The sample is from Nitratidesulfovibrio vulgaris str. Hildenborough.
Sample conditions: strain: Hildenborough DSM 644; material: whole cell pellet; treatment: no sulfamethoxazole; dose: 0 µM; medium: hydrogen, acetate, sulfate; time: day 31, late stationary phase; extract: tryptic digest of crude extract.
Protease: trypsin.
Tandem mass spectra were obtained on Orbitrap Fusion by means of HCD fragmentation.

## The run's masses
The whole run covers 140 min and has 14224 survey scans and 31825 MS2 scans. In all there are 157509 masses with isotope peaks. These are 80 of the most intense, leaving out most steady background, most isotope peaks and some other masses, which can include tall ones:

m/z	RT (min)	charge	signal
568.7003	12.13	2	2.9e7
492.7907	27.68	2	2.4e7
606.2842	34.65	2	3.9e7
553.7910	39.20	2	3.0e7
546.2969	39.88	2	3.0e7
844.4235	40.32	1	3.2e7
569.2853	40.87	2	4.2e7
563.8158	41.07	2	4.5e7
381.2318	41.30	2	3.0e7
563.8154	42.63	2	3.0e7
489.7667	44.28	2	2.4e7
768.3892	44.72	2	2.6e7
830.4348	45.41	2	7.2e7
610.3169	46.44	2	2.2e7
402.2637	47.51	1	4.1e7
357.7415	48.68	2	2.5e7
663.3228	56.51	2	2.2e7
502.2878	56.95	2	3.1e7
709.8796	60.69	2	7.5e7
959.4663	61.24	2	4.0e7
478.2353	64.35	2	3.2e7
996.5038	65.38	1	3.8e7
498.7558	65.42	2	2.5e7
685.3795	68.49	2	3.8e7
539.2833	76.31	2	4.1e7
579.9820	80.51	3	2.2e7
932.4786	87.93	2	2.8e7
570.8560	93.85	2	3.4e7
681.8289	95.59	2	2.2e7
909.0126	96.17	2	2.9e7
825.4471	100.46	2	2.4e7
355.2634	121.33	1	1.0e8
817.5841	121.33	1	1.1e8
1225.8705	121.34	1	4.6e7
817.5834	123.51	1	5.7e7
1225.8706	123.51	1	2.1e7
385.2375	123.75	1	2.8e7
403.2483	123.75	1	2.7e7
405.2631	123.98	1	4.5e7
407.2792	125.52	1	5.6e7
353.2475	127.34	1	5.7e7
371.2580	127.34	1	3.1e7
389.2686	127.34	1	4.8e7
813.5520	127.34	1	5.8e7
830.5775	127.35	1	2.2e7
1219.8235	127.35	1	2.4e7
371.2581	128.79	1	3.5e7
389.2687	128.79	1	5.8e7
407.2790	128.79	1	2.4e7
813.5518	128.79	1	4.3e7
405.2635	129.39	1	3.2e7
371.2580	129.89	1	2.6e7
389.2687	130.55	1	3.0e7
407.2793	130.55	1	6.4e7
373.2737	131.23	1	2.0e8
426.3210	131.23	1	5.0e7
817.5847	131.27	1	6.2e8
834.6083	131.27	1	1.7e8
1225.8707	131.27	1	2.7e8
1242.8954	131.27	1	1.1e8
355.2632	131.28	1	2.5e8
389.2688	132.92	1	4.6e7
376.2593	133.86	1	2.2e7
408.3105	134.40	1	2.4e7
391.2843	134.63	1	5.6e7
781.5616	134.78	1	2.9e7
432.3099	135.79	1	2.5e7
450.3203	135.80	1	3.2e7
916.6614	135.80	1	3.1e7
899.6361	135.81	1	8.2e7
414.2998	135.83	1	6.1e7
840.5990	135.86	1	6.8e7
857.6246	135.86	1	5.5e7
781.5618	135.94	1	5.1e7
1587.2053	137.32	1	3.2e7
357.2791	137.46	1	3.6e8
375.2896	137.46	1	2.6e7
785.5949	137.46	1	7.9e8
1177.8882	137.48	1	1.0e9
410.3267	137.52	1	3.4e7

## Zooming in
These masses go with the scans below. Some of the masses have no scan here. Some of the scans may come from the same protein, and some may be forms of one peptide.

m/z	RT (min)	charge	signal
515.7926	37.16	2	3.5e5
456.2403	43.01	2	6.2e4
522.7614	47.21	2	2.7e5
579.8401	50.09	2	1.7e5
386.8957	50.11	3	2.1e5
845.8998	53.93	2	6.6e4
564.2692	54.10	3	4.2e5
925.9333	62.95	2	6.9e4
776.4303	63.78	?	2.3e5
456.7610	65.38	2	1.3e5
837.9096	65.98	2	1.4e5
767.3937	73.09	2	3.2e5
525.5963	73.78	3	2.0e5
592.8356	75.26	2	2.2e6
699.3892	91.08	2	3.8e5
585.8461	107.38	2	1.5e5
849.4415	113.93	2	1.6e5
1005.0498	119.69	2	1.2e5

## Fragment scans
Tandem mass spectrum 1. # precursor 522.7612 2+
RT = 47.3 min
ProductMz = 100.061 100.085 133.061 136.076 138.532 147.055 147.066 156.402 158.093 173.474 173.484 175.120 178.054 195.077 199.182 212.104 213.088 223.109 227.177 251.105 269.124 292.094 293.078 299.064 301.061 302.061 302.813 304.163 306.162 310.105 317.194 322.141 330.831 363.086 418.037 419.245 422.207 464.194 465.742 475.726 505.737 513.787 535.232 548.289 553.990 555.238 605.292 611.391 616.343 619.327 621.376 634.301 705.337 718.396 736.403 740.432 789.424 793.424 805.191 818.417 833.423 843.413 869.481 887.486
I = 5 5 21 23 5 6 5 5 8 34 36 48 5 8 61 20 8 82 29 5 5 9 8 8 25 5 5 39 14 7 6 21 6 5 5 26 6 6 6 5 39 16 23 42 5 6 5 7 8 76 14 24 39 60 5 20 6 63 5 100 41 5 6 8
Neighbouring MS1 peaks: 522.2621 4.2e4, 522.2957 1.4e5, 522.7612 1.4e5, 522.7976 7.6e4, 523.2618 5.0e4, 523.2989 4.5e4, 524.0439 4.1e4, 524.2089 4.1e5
Fragment ions: 175.120 -> y1 +R | 306.162 -> y2 +M | 419.245 -> y3 +L | 548.289 -> y4 +E | 619.327 -> y5 +A | 718.396 -> y6 +V | 833.423 -> y7 +D | 465.742 -> y8(2+) +P | 212.104 -> b2 +NP | 158.093 -> y1-NH3 | 195.077 -> b2-NH3 | 310.105 -> b3-NH3
Plausible peptides: {"NPDVAELMR": "99%"}
Probable second peptide in the scan: RVLLEEER, charge 2, m/z 522.30; its peaks: 304.163 -> y2 | 611.391 -> b5 | 740.432 -> b6 | 869.481 -> b7 | 887.486 -> y7

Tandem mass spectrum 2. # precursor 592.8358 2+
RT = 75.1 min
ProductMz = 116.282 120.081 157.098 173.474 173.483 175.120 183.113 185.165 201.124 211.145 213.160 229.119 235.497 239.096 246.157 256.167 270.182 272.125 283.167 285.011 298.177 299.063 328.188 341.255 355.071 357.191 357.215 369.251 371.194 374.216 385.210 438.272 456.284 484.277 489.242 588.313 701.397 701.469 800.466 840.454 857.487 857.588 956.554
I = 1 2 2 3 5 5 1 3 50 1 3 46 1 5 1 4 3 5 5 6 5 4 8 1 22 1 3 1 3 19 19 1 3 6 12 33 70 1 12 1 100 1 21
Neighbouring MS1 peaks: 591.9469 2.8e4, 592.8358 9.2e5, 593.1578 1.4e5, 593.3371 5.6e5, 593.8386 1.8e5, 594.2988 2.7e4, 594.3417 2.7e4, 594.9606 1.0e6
Fragment ions: 175.120 -> y1 +R | 246.157 -> y2 +A | 374.216 -> y3 +Q | 489.242 -> y4 +D | 588.313 -> y5 +V | 701.397 -> y6 +I | 800.466 -> y7 +V | 857.487 -> y8 +G | 956.554 -> y9 +V | 229.119 -> b2 +DL | 328.188 -> b3 +V | 385.210 -> b4 +G | 484.277 -> b5 +V | 357.191 -> y3-NH3 | 840.454 -> y8-NH3 | 201.124 -> a2 | 357.215 -> a4 | 456.284 -> a5 | 157.098 -> internal VG | 185.165 -> internal LV-CO | 213.160 -> internal LV | 256.167 -> internal VGV | 270.182 -> internal LVG | 369.251 -> internal LVGV
Plausible peptides: {"DLVGVIVDQAR": "99%"}

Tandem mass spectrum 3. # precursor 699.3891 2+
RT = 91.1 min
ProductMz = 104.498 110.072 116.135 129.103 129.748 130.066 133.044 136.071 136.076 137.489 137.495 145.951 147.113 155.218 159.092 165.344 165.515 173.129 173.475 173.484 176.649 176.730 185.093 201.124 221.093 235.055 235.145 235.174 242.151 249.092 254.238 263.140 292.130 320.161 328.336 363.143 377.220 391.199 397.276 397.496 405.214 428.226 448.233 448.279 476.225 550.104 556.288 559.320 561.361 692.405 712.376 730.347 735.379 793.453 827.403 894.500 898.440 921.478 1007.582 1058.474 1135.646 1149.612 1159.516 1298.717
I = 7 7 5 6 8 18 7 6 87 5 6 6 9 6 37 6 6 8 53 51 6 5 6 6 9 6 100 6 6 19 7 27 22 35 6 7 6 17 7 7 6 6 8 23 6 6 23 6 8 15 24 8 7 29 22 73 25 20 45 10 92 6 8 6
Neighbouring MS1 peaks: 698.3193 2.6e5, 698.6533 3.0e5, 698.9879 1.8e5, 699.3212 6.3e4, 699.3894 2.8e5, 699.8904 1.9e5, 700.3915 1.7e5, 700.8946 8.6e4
Fragment ions: 147.113 -> y1 +K | 448.279 -> y4 +TTV | 561.361 -> y5 +L | 692.405 -> y6 +M | 793.453 -> y7 +T | 894.500 -> y8 +T | 1007.582 -> y9 +L | 1135.646 -> y11 +GA | 1298.717 -> y12 +Y | 263.140 -> b2 +VY | 320.161 -> b3 +G | 391.199 -> b4 +A | 129.103 -> y1-H2O | 559.320 -> y11-H2O(2+) | 235.145 -> a2 | 173.129 -> internal TV-CO | 201.124 -> internal TV | 221.093 -> internal YG | 242.151 -> internal GAL | 292.130 -> internal YGA | 405.214 -> internal YGAL | 136.076 -> imm(Y)
Plausible peptides: {"VYGALTTMLTTVK": "99%"}
Probable second peptide in the scan: M[+15.9949]TTVEGLWTC[+57.0215]ADGVGASGHK, charge 3, m/z 698.32; its peaks: 249.092 -> b2 | 428.226 -> y4 | 556.288 -> y6 | 712.376 -> y8 | 827.403 -> y9 | 898.440 -> y10 | 1058.474 -> y11 | 1159.516 -> y12

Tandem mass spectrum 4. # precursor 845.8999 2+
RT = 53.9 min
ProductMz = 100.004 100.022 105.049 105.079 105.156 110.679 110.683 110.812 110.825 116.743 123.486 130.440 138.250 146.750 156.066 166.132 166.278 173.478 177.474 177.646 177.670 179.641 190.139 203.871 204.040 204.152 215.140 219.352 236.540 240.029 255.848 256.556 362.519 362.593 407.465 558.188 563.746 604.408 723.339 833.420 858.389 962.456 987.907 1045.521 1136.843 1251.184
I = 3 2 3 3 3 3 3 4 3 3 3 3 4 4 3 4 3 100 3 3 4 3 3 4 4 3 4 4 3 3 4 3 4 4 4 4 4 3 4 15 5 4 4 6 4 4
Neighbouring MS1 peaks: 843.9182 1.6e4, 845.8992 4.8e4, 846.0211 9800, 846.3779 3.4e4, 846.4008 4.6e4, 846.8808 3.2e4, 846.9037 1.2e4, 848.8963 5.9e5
Fragment ions: 833.420 -> y7 | 962.456 -> y8 +E | 858.389 -> b7 | 723.339 -> y12-NH3(2+)
Plausible peptides: {"DLQEDKEPFIDADR": "60%"}

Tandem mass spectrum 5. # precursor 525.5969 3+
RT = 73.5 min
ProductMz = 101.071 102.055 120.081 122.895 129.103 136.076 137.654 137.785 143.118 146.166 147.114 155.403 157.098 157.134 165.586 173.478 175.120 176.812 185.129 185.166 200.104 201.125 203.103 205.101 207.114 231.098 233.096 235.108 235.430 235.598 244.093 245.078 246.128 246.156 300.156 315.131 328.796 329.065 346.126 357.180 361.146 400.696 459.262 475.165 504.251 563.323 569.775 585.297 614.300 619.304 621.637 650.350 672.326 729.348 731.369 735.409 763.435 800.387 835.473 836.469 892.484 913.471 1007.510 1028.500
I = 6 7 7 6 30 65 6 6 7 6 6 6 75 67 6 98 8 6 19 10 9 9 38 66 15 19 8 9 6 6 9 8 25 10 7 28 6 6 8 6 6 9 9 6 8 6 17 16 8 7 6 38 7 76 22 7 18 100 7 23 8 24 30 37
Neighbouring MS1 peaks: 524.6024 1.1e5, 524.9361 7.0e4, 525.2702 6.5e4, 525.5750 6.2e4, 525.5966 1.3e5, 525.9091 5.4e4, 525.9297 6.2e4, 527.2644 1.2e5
Fragment ions: 175.120 -> y1 +R | 246.156 -> y2 +A | 585.297 -> y5 +MAH | 672.326 -> y6 +S | 729.348 -> y7 +G | 800.387 -> y8 +A | 400.696 -> y8(2+) | 913.471 -> y9 +I | 1028.500 -> y10 +D | 614.300 -> y12(2+) +AQ | 185.129 -> b2 +AL | 569.775 -> y11-H2O(2+) | 157.134 -> a2 | 300.156 -> internal DIA | 315.131 -> internal AQD | 357.180 -> internal QDI | 101.071 -> imm(Q) | 136.076 -> imm(Y)
Plausible peptides: {"ALYAQDIAGSMAHAR": "99%"}

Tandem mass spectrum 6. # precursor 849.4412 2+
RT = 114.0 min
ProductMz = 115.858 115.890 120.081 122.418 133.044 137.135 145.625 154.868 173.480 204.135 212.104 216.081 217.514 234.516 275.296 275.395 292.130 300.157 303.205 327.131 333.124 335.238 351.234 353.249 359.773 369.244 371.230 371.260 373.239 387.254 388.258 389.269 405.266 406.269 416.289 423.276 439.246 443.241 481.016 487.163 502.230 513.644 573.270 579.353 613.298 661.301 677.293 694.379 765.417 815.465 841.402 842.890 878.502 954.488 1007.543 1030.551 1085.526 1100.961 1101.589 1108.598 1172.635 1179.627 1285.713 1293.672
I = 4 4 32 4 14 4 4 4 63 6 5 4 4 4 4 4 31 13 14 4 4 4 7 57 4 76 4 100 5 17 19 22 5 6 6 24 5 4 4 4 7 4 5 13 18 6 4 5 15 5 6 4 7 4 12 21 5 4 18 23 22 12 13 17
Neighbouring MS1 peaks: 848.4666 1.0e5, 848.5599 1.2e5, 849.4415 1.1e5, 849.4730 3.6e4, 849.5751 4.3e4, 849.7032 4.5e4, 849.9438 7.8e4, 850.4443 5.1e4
Fragment ions: 204.135 -> y2 +GK | 303.205 -> y3 +V | 416.289 -> y4 +L | 579.353 -> y5 +Y | 694.379 -> y6 +D | 765.417 -> y7 +A | 878.502 -> y8 +L | 1007.543 -> y9 +E | 1108.598 -> y10 +T | 1179.627 -> y11 +A | 1293.672 -> y12 +N | 292.130 -> b3 +SGF | 502.230 -> b5-NH3 | 573.270 -> b6-NH3 | 120.081 -> imm(F)
Plausible peptides: {"SGFLNATELADYLVGK": "99%"}
Probable second peptide in the scan: EGLLLAASQLEGIVER, charge 2, m/z 849.48; its peaks: 300.157 -> b3 | 815.465 -> y7 | 1030.551 -> y9 | 1101.589 -> y10 | 1172.635 -> y11 | 1285.713 -> y12

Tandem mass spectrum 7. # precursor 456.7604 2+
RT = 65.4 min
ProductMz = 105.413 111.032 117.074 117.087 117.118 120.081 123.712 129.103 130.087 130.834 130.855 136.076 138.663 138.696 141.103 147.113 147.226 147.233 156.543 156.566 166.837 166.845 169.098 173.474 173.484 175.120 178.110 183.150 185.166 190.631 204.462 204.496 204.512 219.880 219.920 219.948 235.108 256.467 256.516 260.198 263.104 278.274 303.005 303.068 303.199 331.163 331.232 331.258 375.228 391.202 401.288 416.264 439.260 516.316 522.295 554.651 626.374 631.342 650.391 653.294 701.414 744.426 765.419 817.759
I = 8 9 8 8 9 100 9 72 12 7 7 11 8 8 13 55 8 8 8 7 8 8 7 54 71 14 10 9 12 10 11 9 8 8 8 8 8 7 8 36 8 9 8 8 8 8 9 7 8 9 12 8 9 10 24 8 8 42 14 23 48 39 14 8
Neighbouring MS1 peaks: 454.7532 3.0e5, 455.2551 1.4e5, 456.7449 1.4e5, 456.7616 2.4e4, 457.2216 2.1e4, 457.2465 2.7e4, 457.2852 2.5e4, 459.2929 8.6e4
Fragment ions: 175.120 -> y1 +R | 401.288 -> y3 +LL | 516.316 -> y4 +D | 631.342 -> y5 +D | 744.426 -> y6 +L | 169.098 -> b2 +AP | 141.103 -> a2
Plausible peptides: {"APLDDLLR": "85%"}

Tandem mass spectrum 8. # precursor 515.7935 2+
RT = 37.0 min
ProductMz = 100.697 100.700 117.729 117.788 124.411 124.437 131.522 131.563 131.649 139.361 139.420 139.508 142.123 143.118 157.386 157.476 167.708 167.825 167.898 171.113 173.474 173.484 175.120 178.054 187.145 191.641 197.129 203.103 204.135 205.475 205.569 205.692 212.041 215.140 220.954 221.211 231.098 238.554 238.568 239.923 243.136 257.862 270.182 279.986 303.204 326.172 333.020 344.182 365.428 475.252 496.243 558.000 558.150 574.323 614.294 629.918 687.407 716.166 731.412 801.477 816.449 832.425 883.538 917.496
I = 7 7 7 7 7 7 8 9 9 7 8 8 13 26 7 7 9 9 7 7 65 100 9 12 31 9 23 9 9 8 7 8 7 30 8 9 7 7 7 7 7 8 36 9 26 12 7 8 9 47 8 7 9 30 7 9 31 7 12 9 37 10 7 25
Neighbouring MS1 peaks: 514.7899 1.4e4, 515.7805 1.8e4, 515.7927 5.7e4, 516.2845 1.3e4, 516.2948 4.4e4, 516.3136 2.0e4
Fragment ions: 204.135 -> y2 +GK | 303.204 -> y3 +V | 475.252 -> y5 +GD | 574.323 -> y6 +V | 687.407 -> y7 +L | 816.449 -> y8 +E | 917.496 -> y9 +T | 215.140 -> b2 +LT | 344.182 -> b3 +E | 197.129 -> b2-H2O | 326.172 -> b3-H2O | 187.145 -> a2 | 270.182 -> internal LVG
Plausible peptides: {"LTELVGDVGK": "99%"}

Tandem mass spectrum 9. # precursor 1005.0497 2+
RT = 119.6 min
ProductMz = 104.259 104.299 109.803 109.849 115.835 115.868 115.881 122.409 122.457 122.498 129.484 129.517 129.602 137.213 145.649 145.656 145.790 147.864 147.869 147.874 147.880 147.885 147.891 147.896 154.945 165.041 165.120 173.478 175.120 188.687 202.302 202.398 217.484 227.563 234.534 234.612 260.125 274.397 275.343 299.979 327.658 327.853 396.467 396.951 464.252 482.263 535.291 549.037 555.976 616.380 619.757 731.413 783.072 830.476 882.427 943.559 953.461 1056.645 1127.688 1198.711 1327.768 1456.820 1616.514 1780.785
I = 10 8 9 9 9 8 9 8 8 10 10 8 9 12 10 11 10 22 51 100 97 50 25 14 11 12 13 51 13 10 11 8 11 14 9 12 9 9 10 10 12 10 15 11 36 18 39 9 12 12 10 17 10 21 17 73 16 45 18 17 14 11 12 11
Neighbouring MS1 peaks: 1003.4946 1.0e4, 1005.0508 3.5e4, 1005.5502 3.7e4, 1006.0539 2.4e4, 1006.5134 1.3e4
Fragment ions: 175.120 -> y1 +R | 616.380 -> y6 | 731.413 -> y7 +D | 830.476 -> y8 +V | 943.559 -> y9 +I | 1056.645 -> y10 +I | 1127.688 -> y11 +A | 1198.711 -> y12 +A | 1327.768 -> y13 +E | 1456.820 -> y14 +E | 482.263 -> b5 | 882.427 -> b9 | 953.461 -> b10 +A | 464.252 -> b5-H2O | 535.291 -> b6-H2O
Plausible peptides: {"[-17.0265]-QGVLTAEEAAIIVDGLATVR": "99%"}

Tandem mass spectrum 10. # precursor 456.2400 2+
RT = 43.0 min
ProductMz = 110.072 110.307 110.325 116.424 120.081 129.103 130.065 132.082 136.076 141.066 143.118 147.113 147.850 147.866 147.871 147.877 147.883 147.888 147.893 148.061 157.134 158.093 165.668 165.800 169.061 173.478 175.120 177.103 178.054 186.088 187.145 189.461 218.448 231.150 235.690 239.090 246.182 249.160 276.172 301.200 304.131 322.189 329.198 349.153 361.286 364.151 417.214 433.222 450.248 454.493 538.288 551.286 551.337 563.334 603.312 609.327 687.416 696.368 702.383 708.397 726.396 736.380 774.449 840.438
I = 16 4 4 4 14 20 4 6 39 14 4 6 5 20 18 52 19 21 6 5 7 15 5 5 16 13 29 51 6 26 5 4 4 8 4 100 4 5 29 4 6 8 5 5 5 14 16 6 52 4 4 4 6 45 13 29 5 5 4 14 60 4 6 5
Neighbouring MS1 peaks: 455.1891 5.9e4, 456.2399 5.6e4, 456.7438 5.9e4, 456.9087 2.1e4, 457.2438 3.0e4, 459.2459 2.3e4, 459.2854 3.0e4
Fragment ions: 175.120 -> y1 +R | 322.189 -> y2 +F | 450.248 -> y3 +Q | 563.334 -> y4 +I | 726.396 -> y5 +Y | 840.438 -> y6 +N | 186.088 -> b2 +AN | 349.153 -> b3 +Y | 433.222 -> y3-NH3 | 169.061 -> b2-NH3 | 158.093 -> a2 | 120.081 -> imm(F) | 136.076 -> imm(Y)
Plausible peptides: {"ANYIQFR": "99%"}

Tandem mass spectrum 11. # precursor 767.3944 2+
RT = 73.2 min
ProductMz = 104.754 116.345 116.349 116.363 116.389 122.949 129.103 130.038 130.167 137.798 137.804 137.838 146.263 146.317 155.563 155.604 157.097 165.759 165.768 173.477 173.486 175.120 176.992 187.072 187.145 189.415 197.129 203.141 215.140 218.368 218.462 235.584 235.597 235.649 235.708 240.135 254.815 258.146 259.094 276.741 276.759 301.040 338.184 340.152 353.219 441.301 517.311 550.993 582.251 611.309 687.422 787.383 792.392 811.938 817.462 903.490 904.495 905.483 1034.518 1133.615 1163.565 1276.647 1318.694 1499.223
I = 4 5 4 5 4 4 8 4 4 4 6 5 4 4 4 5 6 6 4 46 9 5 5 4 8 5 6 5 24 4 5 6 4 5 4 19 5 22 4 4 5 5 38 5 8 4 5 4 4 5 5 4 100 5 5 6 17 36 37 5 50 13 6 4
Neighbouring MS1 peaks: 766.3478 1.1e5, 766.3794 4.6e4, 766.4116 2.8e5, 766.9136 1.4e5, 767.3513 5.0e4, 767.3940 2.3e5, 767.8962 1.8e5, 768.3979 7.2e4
Fragment ions: 175.120 -> y1 +R | 338.184 -> y2 +Y | 582.251 -> y4 +ED | 792.392 -> y6 +PL | 905.483 -> y7 +L | 1034.518 -> y8 +E | 1163.565 -> y9 +E | 1276.647 -> y10 +L | 157.097 -> b2 +GV | 258.146 -> b3 +T | 240.135 -> b3-H2O | 353.219 -> b4-H2O | 611.309 -> b6-H2O | 129.103 -> a2 | 187.145 -> internal TL-CO | 197.129 -> internal TL-H2O | 215.140 -> internal TL | 259.094 -> internal EE
Plausible peptides: {"GVTLEELPLEDYR": "99%"}

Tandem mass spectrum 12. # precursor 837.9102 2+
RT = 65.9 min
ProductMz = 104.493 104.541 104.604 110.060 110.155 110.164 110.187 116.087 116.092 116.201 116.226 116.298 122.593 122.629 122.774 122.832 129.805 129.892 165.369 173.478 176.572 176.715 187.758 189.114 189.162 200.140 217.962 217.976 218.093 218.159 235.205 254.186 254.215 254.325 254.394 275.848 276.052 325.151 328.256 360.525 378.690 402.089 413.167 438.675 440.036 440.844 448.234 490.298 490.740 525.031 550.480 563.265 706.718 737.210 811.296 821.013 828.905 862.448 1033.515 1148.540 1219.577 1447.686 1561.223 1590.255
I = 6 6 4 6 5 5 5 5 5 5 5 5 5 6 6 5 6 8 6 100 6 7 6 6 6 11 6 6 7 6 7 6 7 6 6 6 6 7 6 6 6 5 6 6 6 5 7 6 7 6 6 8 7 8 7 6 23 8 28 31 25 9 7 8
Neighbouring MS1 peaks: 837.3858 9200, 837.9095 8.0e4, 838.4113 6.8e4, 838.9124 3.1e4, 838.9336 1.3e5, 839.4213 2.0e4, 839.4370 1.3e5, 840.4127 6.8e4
Fragment ions: 448.234 -> y3 +LC[+57.0215]R | 563.265 -> y4 +D | 862.448 -> y7 +SLV | 1033.515 -> y9 +GN | 1148.540 -> y10 +D | 1219.577 -> y11 +A | 1447.686 -> y13 +DL | 325.151 -> b3-H2O | 200.140 -> a2 | 828.905 -> parent-H2O(2+)
Plausible peptides: {"QVDLADGNSLVDLC[+57.0215]R": "99%"}

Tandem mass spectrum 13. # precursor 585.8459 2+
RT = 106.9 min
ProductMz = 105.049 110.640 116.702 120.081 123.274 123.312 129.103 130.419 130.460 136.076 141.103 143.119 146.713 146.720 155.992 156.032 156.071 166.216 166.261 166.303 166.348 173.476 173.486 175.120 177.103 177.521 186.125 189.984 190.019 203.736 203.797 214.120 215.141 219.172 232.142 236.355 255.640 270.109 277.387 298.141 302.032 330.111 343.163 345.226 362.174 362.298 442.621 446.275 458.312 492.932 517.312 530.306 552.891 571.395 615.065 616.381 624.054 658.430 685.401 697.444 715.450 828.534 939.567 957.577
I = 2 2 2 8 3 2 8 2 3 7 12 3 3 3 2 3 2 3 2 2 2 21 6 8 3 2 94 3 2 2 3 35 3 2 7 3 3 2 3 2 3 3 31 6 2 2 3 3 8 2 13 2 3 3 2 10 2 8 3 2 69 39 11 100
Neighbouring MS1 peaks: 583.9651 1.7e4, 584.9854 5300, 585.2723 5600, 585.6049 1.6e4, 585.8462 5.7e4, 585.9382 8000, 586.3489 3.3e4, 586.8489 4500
Fragment ions: none made
Plausible peptides: no confident match

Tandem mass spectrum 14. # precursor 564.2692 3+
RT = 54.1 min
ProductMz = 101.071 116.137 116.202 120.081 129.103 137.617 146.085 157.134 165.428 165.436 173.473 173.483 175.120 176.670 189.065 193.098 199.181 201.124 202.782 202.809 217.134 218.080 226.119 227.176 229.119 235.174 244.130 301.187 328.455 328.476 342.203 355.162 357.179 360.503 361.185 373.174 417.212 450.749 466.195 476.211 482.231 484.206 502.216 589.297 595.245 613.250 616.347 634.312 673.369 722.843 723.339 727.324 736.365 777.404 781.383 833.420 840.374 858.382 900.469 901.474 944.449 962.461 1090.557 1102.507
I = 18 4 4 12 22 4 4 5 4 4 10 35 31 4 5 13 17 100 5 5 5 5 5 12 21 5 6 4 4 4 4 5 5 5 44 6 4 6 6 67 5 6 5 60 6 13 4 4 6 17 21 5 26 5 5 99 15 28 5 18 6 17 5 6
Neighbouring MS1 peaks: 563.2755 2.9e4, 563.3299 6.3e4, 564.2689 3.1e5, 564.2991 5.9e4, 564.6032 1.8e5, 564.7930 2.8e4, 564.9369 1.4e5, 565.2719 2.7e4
Fragment ions: 175.120 -> y1 +R | 361.185 -> y3 +AD | 476.211 -> y4 +D | 589.297 -> y5 +I | 736.365 -> y6 +F | 833.420 -> y7 +P | 417.212 -> y7(2+) | 962.461 -> y8 +E | 1090.557 -> y9 +K | 229.119 -> b2 +DL | 357.179 -> b3 +Q | 858.382 -> b7 | 1102.507 -> b9 +PF | 944.449 -> y8-H2O | 722.843 -> y12-H2O(2+) | 723.339 -> y12-NH3(2+) | 840.374 -> b7-H2O | 201.124 -> a2 | 244.130 -> internal DK | 355.162 -> internal EDK-H2O | 373.174 -> internal EDK | 502.216 -> internal EDKE | 101.071 -> imm(Q) | 120.081 -> imm(F)
Plausible peptides: {"DLQEDKEPFIDADR": "99%"}

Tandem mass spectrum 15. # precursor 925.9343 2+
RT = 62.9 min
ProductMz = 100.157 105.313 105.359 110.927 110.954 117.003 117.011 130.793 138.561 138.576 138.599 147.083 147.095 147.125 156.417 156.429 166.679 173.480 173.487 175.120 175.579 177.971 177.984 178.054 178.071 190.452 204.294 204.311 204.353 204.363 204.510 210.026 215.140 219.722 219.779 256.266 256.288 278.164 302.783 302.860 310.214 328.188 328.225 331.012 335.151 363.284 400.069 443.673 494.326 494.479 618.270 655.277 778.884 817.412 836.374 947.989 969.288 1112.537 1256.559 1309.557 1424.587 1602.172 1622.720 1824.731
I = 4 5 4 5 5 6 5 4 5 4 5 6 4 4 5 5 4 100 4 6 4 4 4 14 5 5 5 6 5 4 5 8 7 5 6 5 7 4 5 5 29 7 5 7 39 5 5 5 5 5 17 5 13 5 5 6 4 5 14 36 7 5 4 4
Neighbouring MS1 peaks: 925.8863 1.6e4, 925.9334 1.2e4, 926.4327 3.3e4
Fragment ions: 175.120 -> y1 +R | 335.151 -> y2 +C[+57.0215] | 618.270 -> y5 +PAN[+0.9840] | 836.374 -> y7 +FA | 1309.557 -> y12 | 655.277 -> y12(2+) | 1424.587 -> y13 +D | 215.140 -> b2 +LT | 328.225 -> b3 +L | 310.214 -> b3-H2O | 328.188 -> internal LVD
Plausible peptides: {"LTLVDPSSSDFAPAN[+0.9840]C[+57.0215]R": "99%"}

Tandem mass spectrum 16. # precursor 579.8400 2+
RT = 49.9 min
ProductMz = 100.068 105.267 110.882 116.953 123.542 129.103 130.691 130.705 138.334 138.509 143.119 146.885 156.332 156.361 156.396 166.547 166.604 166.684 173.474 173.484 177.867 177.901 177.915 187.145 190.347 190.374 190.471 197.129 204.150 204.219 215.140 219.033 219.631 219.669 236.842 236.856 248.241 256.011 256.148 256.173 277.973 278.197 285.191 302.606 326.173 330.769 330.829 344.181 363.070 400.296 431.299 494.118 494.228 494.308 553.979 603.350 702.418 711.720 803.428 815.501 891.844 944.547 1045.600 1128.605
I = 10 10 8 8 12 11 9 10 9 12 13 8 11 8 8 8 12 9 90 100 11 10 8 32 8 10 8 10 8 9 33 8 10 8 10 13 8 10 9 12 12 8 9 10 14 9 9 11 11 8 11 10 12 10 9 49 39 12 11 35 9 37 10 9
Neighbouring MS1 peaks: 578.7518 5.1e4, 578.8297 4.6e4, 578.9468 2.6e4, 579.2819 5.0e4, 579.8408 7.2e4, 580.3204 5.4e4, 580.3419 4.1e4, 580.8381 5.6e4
Against scan 8, the neutral mass is about 128.09 Da heavier. The peaks in common include that scan's b2 and b3. Moved by the same mass: that scan's y3 to 431.299 (y4 here), y5 to 603.350 (y6 here), y6 to 702.418 (y7 here), y7 to 815.501 (y8 here), y8 to 944.547 (y9 here).
Fragment ions: 431.299 -> y4 | 603.350 -> y6 +GD | 702.418 -> y7 +V | 815.501 -> y8 +L | 944.547 -> y9 +E | 1045.600 -> y10 +T | 215.140 -> b2 +LT | 344.181 -> b3 +E | 129.103 -> y1-H2O | 197.129 -> b2-H2O | 326.173 -> b3-H2O | 187.145 -> a2 | 285.191 -> internal VGK
Plausible peptides: {"LTELVGDVGKK": "99%"}

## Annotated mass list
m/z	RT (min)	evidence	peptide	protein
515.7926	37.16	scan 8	LTELVGDVGK	argH
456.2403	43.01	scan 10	ANYIQFR	Phosphoenolpyruvate synthase (Q72FG7)
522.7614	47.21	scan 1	NPDVAELMR	argH
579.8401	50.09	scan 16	LTELVGDVGKK	argH
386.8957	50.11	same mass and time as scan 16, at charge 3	LTELVGDVGKK	argH
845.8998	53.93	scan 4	DLQEDKEPFIDADR (uncertain)	argH, if the peptide is right
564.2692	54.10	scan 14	DLQEDKEPFIDADR	argH
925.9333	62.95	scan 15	LTLVDPSSSDFAPAN[+0.9840]C[+57.0215]R	Phosphoenolpyruvate synthase (Q72FG7)
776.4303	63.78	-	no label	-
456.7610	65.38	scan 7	APLDDLLR	Phosphoenolpyruvate synthase (Q72FG7)
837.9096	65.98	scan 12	QVDLADGNSLVDLC[+57.0215]R	Phosphoenolpyruvate synthase (Q72FG7)
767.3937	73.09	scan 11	GVTLEELPLEDYR	argH
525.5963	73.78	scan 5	ALYAQDIAGSMAHAR	argH
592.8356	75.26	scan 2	DLVGVIVDQAR	argH
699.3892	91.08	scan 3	VYGALTTMLTTVK	argH
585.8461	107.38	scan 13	no label	-
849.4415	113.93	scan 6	SGFLNATELADYLVGK	argH
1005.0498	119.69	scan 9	[-17.0265]-QGVLTAEEAAIIVDGLATVR	argH

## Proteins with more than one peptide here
- Scans 1, 2, 3, 5, 6, 8, 9, 11, 14 and 16: 10 peptides of Argininosuccinate lyase (argH, Q72D36). These scans cover residues 31-45, 50-69, 94-104, 136-146, 287-295, 301-313, 322-335, 364-379 and 401-413 of its 460 residues. Scan 4 may belong here too.
- Scans 7, 10, 12 and 15: 4 peptides of Phosphoenolpyruvate synthase (DVU_0246, Q72FG7). These scans cover residues 54-76, 484-500 and 646-652 of its 744 residues.